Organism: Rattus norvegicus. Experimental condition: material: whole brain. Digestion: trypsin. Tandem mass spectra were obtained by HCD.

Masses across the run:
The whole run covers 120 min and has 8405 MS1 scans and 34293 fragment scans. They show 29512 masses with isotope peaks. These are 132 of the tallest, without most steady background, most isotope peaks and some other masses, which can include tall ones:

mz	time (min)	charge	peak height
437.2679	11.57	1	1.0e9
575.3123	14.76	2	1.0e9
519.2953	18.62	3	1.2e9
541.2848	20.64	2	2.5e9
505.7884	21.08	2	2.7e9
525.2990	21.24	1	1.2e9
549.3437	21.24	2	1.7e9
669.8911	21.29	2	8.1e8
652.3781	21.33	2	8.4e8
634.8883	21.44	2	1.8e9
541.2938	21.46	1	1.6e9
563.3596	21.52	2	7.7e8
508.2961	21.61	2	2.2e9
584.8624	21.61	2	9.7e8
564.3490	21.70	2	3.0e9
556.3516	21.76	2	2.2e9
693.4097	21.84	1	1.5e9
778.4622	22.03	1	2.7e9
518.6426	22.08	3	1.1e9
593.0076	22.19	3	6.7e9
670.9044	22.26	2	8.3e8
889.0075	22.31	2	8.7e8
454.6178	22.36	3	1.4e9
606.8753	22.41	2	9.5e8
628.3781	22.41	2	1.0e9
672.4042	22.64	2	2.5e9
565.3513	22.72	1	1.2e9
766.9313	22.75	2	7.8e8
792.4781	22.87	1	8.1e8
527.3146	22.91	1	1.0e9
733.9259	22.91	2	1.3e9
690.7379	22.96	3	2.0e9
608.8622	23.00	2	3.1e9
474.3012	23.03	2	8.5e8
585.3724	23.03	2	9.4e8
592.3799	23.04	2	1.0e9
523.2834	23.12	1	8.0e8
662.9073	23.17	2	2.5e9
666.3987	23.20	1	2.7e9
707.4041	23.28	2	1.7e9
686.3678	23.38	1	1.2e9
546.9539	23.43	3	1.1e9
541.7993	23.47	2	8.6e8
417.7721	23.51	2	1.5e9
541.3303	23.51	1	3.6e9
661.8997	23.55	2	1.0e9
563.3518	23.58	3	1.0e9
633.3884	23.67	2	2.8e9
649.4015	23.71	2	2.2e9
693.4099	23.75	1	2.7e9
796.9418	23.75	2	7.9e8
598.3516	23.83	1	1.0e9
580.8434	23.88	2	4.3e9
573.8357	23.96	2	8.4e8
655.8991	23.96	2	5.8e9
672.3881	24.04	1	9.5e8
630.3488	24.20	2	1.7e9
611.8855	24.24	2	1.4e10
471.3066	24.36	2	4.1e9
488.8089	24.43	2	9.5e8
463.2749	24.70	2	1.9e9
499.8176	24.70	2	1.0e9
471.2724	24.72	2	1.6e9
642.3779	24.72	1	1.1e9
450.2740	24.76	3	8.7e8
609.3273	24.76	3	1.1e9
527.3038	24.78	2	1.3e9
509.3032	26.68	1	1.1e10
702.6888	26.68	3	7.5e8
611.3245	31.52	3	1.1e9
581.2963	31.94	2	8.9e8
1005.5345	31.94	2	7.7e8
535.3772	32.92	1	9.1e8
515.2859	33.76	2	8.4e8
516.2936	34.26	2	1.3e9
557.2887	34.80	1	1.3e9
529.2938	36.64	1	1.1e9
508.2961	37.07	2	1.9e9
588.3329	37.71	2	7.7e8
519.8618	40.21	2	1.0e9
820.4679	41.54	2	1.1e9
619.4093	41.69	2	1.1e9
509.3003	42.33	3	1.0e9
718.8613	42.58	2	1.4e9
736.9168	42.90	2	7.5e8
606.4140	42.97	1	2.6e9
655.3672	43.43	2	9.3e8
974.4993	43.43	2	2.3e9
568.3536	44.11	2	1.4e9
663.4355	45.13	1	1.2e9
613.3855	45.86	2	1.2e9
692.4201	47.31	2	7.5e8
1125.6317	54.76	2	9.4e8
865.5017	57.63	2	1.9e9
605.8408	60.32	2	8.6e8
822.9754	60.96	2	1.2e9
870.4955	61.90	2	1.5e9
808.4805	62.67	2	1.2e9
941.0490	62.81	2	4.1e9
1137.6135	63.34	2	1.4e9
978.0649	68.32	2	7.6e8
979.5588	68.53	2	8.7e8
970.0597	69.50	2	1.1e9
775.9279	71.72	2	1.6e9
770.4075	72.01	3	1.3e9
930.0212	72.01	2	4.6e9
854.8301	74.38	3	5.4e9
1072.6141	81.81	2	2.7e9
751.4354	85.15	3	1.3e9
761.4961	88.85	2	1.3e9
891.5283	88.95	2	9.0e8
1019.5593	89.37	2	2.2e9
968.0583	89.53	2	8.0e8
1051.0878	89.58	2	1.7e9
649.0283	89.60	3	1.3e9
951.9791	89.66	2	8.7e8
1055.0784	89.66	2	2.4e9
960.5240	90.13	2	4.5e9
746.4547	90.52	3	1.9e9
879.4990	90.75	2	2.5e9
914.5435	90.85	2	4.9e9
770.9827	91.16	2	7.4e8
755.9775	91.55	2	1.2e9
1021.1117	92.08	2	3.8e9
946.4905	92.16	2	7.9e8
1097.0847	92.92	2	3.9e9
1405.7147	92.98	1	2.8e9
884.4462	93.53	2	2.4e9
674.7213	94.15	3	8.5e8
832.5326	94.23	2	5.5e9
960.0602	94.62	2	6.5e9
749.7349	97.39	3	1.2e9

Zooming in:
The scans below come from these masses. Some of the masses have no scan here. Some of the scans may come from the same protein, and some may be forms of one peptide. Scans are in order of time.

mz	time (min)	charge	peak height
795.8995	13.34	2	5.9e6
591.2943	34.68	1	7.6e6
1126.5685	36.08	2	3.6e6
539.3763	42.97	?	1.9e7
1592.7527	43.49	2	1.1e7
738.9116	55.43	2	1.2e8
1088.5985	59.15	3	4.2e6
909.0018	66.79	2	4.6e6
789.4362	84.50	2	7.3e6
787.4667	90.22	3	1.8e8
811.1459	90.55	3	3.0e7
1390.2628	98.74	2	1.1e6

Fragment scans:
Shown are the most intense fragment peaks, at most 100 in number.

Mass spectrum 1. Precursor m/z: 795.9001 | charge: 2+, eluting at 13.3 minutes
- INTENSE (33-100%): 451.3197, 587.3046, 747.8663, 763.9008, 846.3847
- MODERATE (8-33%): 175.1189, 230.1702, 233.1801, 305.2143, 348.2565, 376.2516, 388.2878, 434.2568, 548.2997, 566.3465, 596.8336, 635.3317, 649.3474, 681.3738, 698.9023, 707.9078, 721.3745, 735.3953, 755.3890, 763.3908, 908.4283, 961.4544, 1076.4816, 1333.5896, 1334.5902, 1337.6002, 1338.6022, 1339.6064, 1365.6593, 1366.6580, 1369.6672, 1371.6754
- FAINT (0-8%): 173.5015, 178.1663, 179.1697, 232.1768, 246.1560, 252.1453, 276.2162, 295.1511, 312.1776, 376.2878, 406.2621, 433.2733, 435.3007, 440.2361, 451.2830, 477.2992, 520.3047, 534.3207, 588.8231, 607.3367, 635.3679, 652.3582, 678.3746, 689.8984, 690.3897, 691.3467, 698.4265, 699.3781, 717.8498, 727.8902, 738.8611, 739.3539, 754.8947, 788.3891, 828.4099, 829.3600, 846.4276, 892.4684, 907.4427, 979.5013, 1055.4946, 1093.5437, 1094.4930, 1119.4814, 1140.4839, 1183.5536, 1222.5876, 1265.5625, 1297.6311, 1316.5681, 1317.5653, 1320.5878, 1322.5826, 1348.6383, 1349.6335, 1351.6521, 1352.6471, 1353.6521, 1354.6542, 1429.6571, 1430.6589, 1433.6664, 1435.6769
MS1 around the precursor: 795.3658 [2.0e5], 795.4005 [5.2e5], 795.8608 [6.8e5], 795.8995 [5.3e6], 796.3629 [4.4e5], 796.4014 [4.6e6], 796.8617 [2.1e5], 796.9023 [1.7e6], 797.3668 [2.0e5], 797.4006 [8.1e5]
Candidates, best first:
1. (tmtpro)-ENSQM(ox)DDK(tmtpro) (prob. 0.99)
Identified fragments: y1 = 451.3197 | y2 = 566.3465 | y3 = 681.3738 | y4 = 828.4099 | b1 = 434.2568 | b2 = 548.2997 | b3 = 635.3317 | b4 = 763.3908 | b7 = 1140.4839 | y5-CH4SO = 892.4684 | y6-CH4SO = 979.5013 | y7-CH4SO = 1093.5437 | b5-CH4SO = 846.4276 | b6-CH4SO = 961.4544 | b7-CH4SO = 1076.4816 | a1 = 406.2621 | a2 = 520.3047 | a3 = 607.3367 | a4 = 735.3953 | prec-CH4SO 2+ = 763.9008 | cleaved tag = 305.2143

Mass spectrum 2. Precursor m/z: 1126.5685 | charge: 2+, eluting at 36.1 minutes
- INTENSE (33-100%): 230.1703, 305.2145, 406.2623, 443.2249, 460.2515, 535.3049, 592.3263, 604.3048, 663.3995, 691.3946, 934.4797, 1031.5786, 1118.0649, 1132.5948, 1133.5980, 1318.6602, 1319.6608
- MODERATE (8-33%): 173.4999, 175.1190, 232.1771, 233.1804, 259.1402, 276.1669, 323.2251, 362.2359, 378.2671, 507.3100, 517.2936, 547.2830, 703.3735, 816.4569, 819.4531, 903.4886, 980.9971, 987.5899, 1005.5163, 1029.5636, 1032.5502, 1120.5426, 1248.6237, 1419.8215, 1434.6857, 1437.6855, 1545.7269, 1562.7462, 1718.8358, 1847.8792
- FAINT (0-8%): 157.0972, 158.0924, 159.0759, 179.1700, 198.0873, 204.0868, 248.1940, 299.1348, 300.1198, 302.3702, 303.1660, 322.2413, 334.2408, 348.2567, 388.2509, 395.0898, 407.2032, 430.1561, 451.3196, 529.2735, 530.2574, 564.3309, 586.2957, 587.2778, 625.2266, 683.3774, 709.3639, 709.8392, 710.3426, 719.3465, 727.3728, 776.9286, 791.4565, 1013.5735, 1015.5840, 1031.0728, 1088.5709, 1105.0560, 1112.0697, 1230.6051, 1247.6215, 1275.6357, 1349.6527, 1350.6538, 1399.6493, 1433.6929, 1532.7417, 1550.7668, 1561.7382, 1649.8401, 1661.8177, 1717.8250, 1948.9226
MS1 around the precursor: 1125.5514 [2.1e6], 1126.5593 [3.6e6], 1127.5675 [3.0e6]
Candidates, best first:
1. (tmtpro)-TEGVQDADTQSLVGSPSTR (prob. 0.99)
Identified fragments: y1 = 175.1190 | y2 = 276.1669 | y4 = 460.2515 | y5 = 547.2830 | y6 = 604.3048 | y7 = 703.3735 | y8 = 816.4569 | y9 = 903.4886 | y11 = 1132.5948 | y12 = 1247.6215 | y13 = 1318.6602 | y14 = 1433.6929 | y15 = 1561.7382 | y17 = 1717.8250 | b1 = 406.2623 | b2 = 535.3049 | b3 = 592.3263 | b4 = 691.3946 | b5 = 819.4531 | b6 = 934.4797 | b7 = 1005.5163 | b8 = 1120.5426 | b10 = 1349.6527 | y1-NH3 = 158.0924 | y2-NH3 = 259.1402 | y4-NH3 = 443.2249 | y5-H2O = 529.2735 | y5-NH3 = 530.2574 | y6-H2O = 586.2957 | y6-NH3 = 587.2778 | y12-NH3 = 1230.6051 | b2-H2O = 517.2936 | b12-NH3 = 1532.7417 | a1 = 378.2671 | a2 = 507.3100 | a3 = 564.3309 | a4 = 663.3995 | a5 = 791.4565 | prec-NH3 2+ = 1118.0649 | int(GV) = 157.0972 | int(QDAD) = 430.1561 | cleaved tag = 305.2145 | y11 iso1 = 1133.5980 | y12 iso1 = 1248.6237 | b10 iso1 = 1350.6538 | y15 iso1 = 1562.7462

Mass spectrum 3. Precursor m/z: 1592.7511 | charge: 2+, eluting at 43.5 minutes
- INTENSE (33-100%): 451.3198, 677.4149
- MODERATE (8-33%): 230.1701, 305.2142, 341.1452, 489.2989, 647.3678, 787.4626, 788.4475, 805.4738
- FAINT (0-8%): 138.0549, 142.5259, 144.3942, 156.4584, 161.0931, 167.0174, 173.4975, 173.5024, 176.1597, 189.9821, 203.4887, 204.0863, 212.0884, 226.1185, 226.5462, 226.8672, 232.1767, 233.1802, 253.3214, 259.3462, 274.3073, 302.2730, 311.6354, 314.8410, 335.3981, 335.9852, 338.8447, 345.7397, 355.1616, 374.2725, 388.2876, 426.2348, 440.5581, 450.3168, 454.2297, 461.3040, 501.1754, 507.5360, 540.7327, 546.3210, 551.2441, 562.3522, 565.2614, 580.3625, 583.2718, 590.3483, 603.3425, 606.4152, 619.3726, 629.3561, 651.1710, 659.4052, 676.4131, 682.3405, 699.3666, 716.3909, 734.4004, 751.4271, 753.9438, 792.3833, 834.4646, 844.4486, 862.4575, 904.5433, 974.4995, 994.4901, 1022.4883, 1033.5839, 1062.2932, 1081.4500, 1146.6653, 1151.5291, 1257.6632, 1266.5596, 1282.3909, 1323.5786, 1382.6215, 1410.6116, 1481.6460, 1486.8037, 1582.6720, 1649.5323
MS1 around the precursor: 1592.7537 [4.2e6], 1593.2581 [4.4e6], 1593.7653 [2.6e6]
Candidates, best first:
1. (tmtpro)-PSGTSQC(cam)EDGSAGC(cam)PQDLEVQPEK(tmtpro) (prob. 0.99)
Identified fragments: y1 = 451.3198 | y2 = 580.3625 | y3 = 677.4149 | y4 = 805.4738 | y5 = 904.5433 | y6 = 1033.5839 | y7 = 1146.6653 | y10 = 1486.8037 | b2 = 489.2989 | b3 = 546.3210 | b4 = 647.3678 | b5 = 734.4004 | b6 = 862.4575 | b7 = 1022.4883 | b8 = 1151.5291 | b9 = 1266.5596 | b10 = 1323.5786 | b11 = 1410.6116 | b12 = 1481.6460 | y2-H2O = 562.3522 | y3-H2O = 659.4052 | y4-H2O = 787.4626 | y4-NH3 = 788.4475 | b4-H2O = 629.3561 | b5-H2O = 716.3909 | b6-H2O = 844.4486 | a1 = 374.2725 | a2 = 461.3040 | a4 = 619.3726 | a6 = 834.4646 | a7 = 994.4901 | a11 = 1382.6215 | int(PQ) = 226.1185 | int(PQD) = 341.1452 | int(QPE) = 355.1616 | int(PQDL) = 454.2297 | int(C(cam)PQD) = 501.1754 | int(PQDLE) = 583.2718 | int(PQDLEV) = 682.3405 | cleaved tag = 305.2142

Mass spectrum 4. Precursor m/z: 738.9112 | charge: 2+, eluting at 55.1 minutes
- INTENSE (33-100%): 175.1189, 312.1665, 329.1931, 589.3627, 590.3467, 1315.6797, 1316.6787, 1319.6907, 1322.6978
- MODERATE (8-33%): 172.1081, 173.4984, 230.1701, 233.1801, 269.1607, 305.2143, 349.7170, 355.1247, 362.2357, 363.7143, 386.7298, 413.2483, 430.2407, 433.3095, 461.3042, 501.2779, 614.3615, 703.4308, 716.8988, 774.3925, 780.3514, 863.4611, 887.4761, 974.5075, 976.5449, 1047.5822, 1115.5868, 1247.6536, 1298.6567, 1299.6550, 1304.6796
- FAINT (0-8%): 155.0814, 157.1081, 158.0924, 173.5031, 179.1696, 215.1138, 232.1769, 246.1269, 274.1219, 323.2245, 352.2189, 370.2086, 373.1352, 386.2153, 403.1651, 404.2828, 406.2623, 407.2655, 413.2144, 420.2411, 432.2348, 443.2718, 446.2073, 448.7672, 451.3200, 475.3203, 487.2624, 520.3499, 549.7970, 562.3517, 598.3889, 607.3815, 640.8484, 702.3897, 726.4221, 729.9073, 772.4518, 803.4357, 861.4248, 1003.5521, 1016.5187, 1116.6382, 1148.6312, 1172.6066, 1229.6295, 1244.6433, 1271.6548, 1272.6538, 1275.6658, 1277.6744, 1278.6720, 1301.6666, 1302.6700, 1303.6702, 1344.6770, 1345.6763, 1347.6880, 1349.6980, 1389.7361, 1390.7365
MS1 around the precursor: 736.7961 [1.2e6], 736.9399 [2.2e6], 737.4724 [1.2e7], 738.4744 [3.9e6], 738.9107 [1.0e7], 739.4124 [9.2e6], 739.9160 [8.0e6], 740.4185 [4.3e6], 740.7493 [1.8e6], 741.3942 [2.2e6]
Candidates, best first:
1. (tmtpro)-GVEIC(cam)IATPGR (prob. 0.99)
Identified fragments: y1 = 175.1189 | y3 = 329.1931 | y4 = 430.2407 | y5 = 501.2779 | y6 = 614.3615 | y7 = 774.3925 | y8 = 887.4761 | y9 = 1016.5187 | y10 = 1115.5868 | b1 = 362.2357 | b2 = 461.3042 | b3 = 590.3467 | b4 = 703.4308 | b5 = 863.4611 | b6 = 976.5449 | b7 = 1047.5822 | b8 = 1148.6312 | y1-H2O = 157.1081 | y1-NH3 = 158.0924 | y2-NH3 = 215.1138 | y3-NH3 = 312.1665 | y4-NH3 = 413.2144 | a2 = 433.3095 | a3 = 562.3517 | prec-H2O 2+ = 729.9073 | int(EIC(cam)) = 403.1651 | int(C(cam)IAT) = 446.2073 | cleaved tag = 305.2143

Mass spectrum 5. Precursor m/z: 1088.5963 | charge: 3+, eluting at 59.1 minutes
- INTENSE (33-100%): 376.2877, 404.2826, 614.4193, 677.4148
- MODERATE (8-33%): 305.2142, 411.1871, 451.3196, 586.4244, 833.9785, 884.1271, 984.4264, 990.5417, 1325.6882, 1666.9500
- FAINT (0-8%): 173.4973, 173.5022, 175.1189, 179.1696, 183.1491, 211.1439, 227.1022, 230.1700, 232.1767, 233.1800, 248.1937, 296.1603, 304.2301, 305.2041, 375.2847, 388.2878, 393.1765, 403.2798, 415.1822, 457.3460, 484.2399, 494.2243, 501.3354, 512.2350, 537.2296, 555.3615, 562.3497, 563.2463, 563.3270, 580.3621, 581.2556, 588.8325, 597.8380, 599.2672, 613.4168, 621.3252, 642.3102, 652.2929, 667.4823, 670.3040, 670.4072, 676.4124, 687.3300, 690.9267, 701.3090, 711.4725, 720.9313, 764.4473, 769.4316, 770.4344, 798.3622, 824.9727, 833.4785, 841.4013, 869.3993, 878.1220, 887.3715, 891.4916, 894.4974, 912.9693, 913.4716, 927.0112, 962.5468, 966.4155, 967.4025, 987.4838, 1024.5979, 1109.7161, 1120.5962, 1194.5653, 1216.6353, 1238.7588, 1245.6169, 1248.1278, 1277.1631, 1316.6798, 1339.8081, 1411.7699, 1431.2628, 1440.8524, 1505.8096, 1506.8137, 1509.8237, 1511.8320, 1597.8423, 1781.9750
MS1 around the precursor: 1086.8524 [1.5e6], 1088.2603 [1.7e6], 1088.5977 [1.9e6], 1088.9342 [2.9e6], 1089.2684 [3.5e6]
Candidates, best first:
1. (tmtpro)-VPLPPTDTSAQADPETTEK(tmtpro)PEK(tmtpro) (prob. 0.99)
Identified fragments: y1 = 451.3196 | y2 = 580.3621 | y3 = 677.4148 | y4 = 1109.7161 | y4 2+ = 555.3615 | y5 = 1238.7588 | y6 = 1339.8081 | y6 2+ = 670.4072 | y7 = 1440.8524 | y7 2+ = 720.9313 | y9 = 1666.9500 | y9 2+ = 833.9785 | y10 = 1781.9750 | y10 2+ = 891.4916 | y11 2+ = 927.0112 | y15 2+ = 1120.5962 | y18 2+ = 1277.1631 | y19 2+ = 1325.6882 | y19 3+ = 884.1271 | b1 = 404.2826 | b2 = 501.3354 | b3 = 614.4193 | b4 = 711.4725 | b7 = 1024.5979 | b11 = 1411.7699 | b13 = 1597.8423 | y2-H2O = 562.3497 | y9-H2O 2+ = 824.9727 | y19-H2O 2+ = 1316.6798 | a1 = 376.2877 | a3 = 586.4244 | int(PL-CO) = 183.1491 | int(PL) = 211.1439 | int(PE) = 227.1022 | int(PPT) = 296.1603 | int(PPTD) = 411.1871 | int(PTDT) = 415.1822 | int(PPTDT) = 512.2350 | int(PPTDTS) = 599.2672 | int(PLPPTD) = 621.3252 | int(TTEK(tmtpro)) = 764.4473 | int(PETTEK(tmtpro)) = 990.5417 | cleaved tag = 305.2142

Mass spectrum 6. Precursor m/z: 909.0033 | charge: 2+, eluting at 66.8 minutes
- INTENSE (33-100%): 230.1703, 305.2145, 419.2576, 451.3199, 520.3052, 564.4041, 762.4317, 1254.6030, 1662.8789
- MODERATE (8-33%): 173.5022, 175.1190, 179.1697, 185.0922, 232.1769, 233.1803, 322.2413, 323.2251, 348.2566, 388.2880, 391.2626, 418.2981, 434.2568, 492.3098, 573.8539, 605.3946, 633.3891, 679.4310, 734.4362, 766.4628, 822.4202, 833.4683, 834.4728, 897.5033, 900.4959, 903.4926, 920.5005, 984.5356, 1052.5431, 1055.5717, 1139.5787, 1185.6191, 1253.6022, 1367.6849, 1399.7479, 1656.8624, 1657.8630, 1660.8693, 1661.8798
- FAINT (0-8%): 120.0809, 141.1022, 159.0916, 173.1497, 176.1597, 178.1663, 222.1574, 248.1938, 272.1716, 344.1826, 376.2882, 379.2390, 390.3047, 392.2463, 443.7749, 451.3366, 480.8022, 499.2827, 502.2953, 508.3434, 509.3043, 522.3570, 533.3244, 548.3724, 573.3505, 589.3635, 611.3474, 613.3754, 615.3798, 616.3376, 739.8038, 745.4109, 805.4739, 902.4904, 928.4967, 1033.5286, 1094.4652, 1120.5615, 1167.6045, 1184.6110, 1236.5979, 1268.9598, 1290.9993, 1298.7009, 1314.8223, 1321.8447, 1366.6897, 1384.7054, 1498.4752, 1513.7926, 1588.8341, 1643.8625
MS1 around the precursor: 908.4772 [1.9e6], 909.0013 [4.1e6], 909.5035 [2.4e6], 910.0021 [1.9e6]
Candidates, best first:
1. (tmtpro)-NTLEASMSDLK(tmtpro) (prob. 0.99)
Identified fragments: y1 = 451.3199 | y2 = 564.4041 | y3 = 679.4310 | y4 = 766.4628 | y5 = 897.5033 | y6 = 984.5356 | y7 = 1055.5717 | y8 = 1184.6110 | b1 = 419.2576 | b2 = 520.3052 | b3 = 633.3891 | b4 = 762.4317 | b5 = 833.4683 | b6 = 920.5005 | b9 = 1253.6022 | b10 = 1366.6897 | b2-H2O = 502.2953 | b3-H2O = 615.3798 | b4-NH3 = 745.4109 | b6-H2O = 902.4904 | b7-H2O = 1033.5286 | b8-H2O = 1120.5615 | a1 = 391.2626 | a2 = 492.3098 | a3 = 605.3946 | a4 = 734.4362 | a5 = 805.4739 | prec-NH3 2+ = 900.4959 | int(TLE) = 344.1826 | cleaved tag = 305.2145

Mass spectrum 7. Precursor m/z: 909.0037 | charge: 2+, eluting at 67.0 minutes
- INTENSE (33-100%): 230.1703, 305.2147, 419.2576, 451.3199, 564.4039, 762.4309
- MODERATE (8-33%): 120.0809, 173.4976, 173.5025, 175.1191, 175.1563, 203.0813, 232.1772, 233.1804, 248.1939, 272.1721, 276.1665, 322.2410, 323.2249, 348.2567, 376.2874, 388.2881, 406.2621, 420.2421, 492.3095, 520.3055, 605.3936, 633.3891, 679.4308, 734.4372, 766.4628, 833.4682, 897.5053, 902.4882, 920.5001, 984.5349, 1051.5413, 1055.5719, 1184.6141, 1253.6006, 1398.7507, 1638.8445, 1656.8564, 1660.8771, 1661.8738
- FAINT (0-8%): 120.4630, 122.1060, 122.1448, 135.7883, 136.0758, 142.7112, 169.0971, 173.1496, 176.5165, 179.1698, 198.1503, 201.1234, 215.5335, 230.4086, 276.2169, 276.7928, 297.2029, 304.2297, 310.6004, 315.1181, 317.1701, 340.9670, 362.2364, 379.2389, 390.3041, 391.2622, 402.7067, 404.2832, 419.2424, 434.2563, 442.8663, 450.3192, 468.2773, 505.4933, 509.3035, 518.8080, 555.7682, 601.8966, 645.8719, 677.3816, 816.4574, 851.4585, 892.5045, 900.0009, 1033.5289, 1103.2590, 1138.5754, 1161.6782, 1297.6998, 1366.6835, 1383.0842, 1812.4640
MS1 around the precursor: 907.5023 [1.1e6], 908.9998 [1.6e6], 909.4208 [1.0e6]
The same precursor as scan 6 and at about the same time. Shared peaks include scan 6's y1, y2, y3, y4, y5, y6, y7 and y8.
Candidates, best first:
1. (tmtpro)-NTLEASMSDLK(tmtpro) (prob. 0.99)
Identified fragments: y1 = 451.3199 | y2 = 564.4039 | y3 = 679.4308 | y4 = 766.4628 | y5 = 897.5053 | y6 = 984.5349 | y7 = 1055.5719 | y8 = 1184.6141 | y9 = 1297.6998 | y10 = 1398.7507 | b1 = 419.2576 | b2 = 520.3055 | b3 = 633.3891 | b4 = 762.4309 | b5 = 833.4682 | b6 = 920.5001 | b7 = 1051.5413 | b8 = 1138.5754 | b9 = 1253.6006 | b10 = 1366.6835 | b6-H2O = 902.4882 | b7-H2O = 1033.5289 | a1 = 391.2622 | a2 = 492.3095 | a3 = 605.3936 | a4 = 734.4372 | a6 = 892.5045 | prec-H2O 2+ = 900.0009 | cleaved tag = 305.2147

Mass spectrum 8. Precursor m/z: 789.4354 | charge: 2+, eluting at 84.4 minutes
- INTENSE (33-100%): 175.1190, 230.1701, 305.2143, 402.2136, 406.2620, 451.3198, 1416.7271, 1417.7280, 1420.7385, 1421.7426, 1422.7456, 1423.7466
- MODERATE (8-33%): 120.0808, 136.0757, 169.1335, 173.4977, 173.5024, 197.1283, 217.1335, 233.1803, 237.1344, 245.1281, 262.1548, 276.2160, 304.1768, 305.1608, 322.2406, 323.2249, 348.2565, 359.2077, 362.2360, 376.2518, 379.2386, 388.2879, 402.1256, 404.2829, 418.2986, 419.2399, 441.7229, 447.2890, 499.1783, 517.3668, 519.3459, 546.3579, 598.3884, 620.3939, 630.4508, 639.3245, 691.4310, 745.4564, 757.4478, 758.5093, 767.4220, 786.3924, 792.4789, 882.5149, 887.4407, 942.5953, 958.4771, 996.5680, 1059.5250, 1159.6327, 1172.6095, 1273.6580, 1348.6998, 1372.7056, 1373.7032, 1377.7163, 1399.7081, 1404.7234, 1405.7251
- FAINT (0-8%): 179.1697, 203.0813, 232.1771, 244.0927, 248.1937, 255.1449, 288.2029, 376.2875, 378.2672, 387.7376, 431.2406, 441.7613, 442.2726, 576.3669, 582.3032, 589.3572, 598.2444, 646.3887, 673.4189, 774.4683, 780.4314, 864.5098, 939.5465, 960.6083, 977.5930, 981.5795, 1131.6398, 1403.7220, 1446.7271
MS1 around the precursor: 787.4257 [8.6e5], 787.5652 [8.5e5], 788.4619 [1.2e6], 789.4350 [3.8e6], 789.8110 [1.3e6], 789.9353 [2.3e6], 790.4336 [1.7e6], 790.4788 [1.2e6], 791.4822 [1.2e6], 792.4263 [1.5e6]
Candidates, best first:
1. (tmtpro)-TITATFGYPFR (prob. 0.99)
Identified fragments: y1 = 175.1190 | y3 = 419.2399 | y4 = 582.3032 | y5 = 639.3245 | y6 = 786.3924 | y7 = 887.4407 | y8 = 958.4771 | y9 = 1059.5250 | y10 = 1172.6095 | b1 = 406.2620 | b2 = 519.3459 | b3 = 620.3939 | b4 = 691.4310 | b5 = 792.4789 | b6 = 939.5465 | b7 = 996.5680 | b8 = 1159.6327 | y2-H2O = 304.1768 | y2-NH3 = 305.1608 | y3-NH3 = 402.2136 | b4-H2O = 673.4189 | b5-H2O = 774.4683 | a1 = 378.2672 | a8 = 1131.6398 | prec-H2O 2+ = 780.4314 | imm(F) = 120.0808 | imm(Y) = 136.0757 | cleaved tag = 305.2143
Another precursor seems to contribute: (tmtpro)-VLLQTTPPHVIGQLDK(tmtpro), 3+, precursor 789.81. Ions: y1 = 451.3198 | b2 = 517.3668 | b3 = 630.4508 | b4 = 758.5093 | y5 = 864.5098 | b6 = 960.6083 | y6 = 977.5930

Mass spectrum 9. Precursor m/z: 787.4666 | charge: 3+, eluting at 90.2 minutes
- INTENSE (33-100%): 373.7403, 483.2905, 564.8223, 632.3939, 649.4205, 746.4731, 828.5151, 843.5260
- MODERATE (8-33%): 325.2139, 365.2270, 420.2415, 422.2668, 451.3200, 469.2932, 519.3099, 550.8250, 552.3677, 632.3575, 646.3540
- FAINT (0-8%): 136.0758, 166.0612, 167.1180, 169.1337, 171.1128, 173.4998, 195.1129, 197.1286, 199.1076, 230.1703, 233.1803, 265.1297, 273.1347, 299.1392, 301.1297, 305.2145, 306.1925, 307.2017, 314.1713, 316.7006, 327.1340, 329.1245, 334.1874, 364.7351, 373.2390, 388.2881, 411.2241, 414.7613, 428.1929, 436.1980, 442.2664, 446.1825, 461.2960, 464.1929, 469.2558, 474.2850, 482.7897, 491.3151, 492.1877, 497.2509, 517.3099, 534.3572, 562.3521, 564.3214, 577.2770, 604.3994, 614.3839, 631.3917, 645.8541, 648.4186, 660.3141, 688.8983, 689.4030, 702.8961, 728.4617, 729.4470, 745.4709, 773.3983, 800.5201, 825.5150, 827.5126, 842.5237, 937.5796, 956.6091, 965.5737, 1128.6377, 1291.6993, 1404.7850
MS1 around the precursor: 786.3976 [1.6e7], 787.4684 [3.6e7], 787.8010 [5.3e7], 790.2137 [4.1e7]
Candidates, best first:
1. (tmtpro)-DVIPVHYYLIPPPTK(tmtpro) (prob. 0.99)
Identified fragments: y1 = 451.3200 | y2 = 552.3677 | y3 = 649.4205 | y3 2+ = 325.2139 | y4 = 746.4731 | y4 2+ = 373.7403 | y5 = 843.5260 | y5 2+ = 422.2668 | y6 = 956.6091 | b1 = 420.2415 | b2 = 519.3099 | b3 = 632.3939 | b4 = 729.4470 | b5 = 828.5151 | b6 = 965.5737 | b6 2+ = 483.2905 | b7 = 1128.6377 | b7 2+ = 564.8223 | b8 = 1291.6993 | b8 2+ = 646.3540 | b9 = 1404.7850 | b9 2+ = 702.8961 | y2-H2O = 534.3572 | y3-NH3 2+ = 316.7006 | y4-H2O = 728.4617 | y4-H2O 2+ = 364.7351 | y4-NH3 2+ = 365.2270 | y5-H2O = 825.5150 | y9-H2O 2+ = 689.4030 | b3-H2O = 614.3839 | b6-H2O 2+ = 474.2850 | a2 = 491.3151 | a3 = 604.3994 | a5 = 800.5201 | a6 = 937.5796 | int(PP-CO) = 167.1180 | int(PV-CO) = 169.1337 | int(PT-CO) = 171.1128 | int(PP) = 195.1129 | int(PV) = 197.1286 | int(PT) = 199.1076 | int(HY-CO) = 273.1347 | int(YY-CO) = 299.1392 | int(HY) = 301.1297 | int(YY) = 327.1340 | int(PVH) = 334.1874 | int(HYY) = 464.1929 | int(PVHY) = 497.2509 | int(HYYL) = 577.2770 | int(PVHYY) = 660.3141 | int(PVHYYL) = 773.3983 | imm(Y) = 136.0758 | cleaved tag = 305.2145

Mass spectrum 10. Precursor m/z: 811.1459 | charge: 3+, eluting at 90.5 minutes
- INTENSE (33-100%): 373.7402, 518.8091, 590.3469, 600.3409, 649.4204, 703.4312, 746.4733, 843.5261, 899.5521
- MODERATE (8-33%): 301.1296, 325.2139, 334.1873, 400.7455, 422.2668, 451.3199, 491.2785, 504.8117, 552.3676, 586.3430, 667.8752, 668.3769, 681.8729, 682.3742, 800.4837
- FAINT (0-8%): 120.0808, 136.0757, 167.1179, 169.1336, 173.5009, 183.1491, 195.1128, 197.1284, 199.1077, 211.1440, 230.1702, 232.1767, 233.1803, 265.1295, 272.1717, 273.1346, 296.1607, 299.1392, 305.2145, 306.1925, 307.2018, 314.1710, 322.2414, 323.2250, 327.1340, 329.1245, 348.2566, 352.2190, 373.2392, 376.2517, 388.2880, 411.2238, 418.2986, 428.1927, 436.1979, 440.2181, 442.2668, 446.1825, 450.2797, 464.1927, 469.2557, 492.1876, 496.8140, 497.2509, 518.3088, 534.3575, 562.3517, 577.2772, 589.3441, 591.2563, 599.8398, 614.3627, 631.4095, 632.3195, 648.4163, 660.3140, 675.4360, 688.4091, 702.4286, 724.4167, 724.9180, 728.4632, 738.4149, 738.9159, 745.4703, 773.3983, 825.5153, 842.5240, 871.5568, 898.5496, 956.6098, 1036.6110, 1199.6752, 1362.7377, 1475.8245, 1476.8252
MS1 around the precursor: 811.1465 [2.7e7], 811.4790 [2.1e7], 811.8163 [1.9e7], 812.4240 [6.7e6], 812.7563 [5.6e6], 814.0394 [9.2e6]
Against scan 9, the neutral mass is about 71.04 Da heavier. Recurring here: that scan's y2, y3, y3 2+, y4, y4 2+, y5, y5 2+ and y6. Shifted by that mass: that scan's b1 to 491.2785 (b2 here), b2 to 590.3469 (b3 here), b3 to 703.4312 (b4 here), b4 to 800.4837 (b5 here), b5 to 899.5521 (b6 here).
Candidates, best first:
1. (tmtpro)-ADVIPVHYYLIPPPTK(tmtpro) (prob. 0.99)
Identified fragments: y1 = 451.3199 | y2 = 552.3676 | y3 = 649.4204 | y3 2+ = 325.2139 | y4 = 746.4733 | y4 2+ = 373.7402 | y5 = 843.5261 | y5 2+ = 422.2668 | y6 = 956.6098 | b1 = 376.2517 | b2 = 491.2785 | b3 = 590.3469 | b4 = 703.4312 | b5 = 800.4837 | b6 = 899.5521 | b7 = 1036.6110 | b7 2+ = 518.8091 | b8 = 1199.6752 | b8 2+ = 600.3409 | b9 = 1362.7377 | b9 2+ = 681.8729 | b10 = 1475.8245 | b10 2+ = 738.4149 | y2-H2O = 534.3575 | y3-H2O = 631.4095 | y4-H2O = 728.4632 | y5-H2O = 825.5153 | a1 = 348.2566 | a3 = 562.3517 | a4 = 675.4360 | a6 = 871.5568 | int(PP-CO) = 167.1179 | int(PV-CO) = 169.1336 | int(IP-CO) = 183.1491 | int(PP) = 195.1128 | int(PV) = 197.1284 | int(PT) = 199.1077 | int(IP) = 211.1440 | int(HY-CO) = 273.1346 | int(PPT) = 296.1607 | int(YY-CO) = 299.1392 | int(HY) = 301.1296 | int(YY) = 327.1340 | int(PVH) = 334.1873 | int(YYL) = 440.2181 | int(HYY) = 464.1927 | int(PVHY) = 497.2509 | int(HYYL) = 577.2772 | int(PVHYY) = 660.3140 | int(PVHYYL) = 773.3983 | imm(Y) = 136.0757 | cleaved tag = 305.2145 | b9 2+ iso1 = 682.3742 | b10 2+ iso1 = 738.9159 | b10 iso1 = 1476.8252

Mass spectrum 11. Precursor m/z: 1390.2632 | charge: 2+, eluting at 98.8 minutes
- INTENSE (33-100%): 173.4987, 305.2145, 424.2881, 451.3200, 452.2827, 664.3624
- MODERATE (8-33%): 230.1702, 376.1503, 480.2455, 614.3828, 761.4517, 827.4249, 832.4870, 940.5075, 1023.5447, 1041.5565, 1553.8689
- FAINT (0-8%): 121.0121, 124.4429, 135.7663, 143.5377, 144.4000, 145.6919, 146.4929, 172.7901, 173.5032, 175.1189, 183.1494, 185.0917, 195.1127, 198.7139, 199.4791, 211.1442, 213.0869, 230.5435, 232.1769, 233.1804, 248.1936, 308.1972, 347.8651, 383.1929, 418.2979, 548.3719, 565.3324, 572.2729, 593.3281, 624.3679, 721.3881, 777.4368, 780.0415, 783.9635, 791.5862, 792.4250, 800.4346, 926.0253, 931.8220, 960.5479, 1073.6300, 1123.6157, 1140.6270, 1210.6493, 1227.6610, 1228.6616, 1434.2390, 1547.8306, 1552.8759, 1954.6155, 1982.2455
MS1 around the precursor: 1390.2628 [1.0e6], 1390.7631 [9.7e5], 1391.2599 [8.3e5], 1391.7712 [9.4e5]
Candidates, best first:
1. (tmtpro)-FPDYLTVSPPIGDLQAFYK(tmtpro) (prob. 0.99)
Identified fragments: y1 = 451.3200 | y2 = 614.3828 | y3 = 761.4517 | y4 = 832.4870 | y5 = 960.5479 | y6 = 1073.6300 | y11 = 1552.8759 | b1 = 452.2827 | b3 = 664.3624 | b4 = 827.4249 | b5 = 940.5075 | b6 = 1041.5565 | b7 = 1140.6270 | b8 = 1227.6610 | y8-NH3 = 1228.6616 | b6-H2O = 1023.5447 | a1 = 424.2881 | int(PI-CO) = 183.1494 | int(SP) = 185.0917 | int(PP) = 195.1127 | int(PI) = 211.1442 | int(PD) = 213.0869 | int(PPI) = 308.1972 | int(PDY) = 376.1503 | int(PIGD) = 383.1929 | int(PPIGD) = 480.2455 | int(PPIGDL) = 593.3281 | cleaved tag = 305.2145

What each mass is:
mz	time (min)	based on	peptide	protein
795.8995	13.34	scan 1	(tmtpro)-ENSQM(ox)DDK(tmtpro)	Vps35
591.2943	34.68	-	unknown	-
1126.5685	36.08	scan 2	(tmtpro)-TEGVQDADTQSLVGSPSTR	Arhgef12
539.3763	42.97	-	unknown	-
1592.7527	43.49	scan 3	(tmtpro)-PSGTSQC(cam)EDGSAGC(cam)PQDLEVQPEK(tmtpro)	Cbs
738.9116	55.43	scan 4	(tmtpro)-GVEIC(cam)IATPGR	Ddx5
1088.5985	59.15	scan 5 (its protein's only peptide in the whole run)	(tmtpro)-VPLPPTDTSAQADPETTEK(tmtpro)PEK(tmtpro)	Pdzd8 (rests on one peptide)
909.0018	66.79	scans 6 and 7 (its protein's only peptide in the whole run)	(tmtpro)-NTLEASMSDLK(tmtpro)	Safb2 (rests on one peptide)
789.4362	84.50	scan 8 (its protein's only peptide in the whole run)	(tmtpro)-TITATFGYPFR	Sypl1 (rests on one peptide)
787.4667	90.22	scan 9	(tmtpro)-DVIPVHYYLIPPPTK(tmtpro)	Tpp2
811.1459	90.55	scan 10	(tmtpro)-ADVIPVHYYLIPPPTK(tmtpro)	Tpp2
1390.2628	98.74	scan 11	(tmtpro)-FPDYLTVSPPIGDLQAFYK(tmtpro)	Rars1

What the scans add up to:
- Scans 9 and 10: 2 peptides of Tripeptidyl-peptidase 2 (Tpp2, Q64560). These scans cover residues 984-999 of its 1249 residues.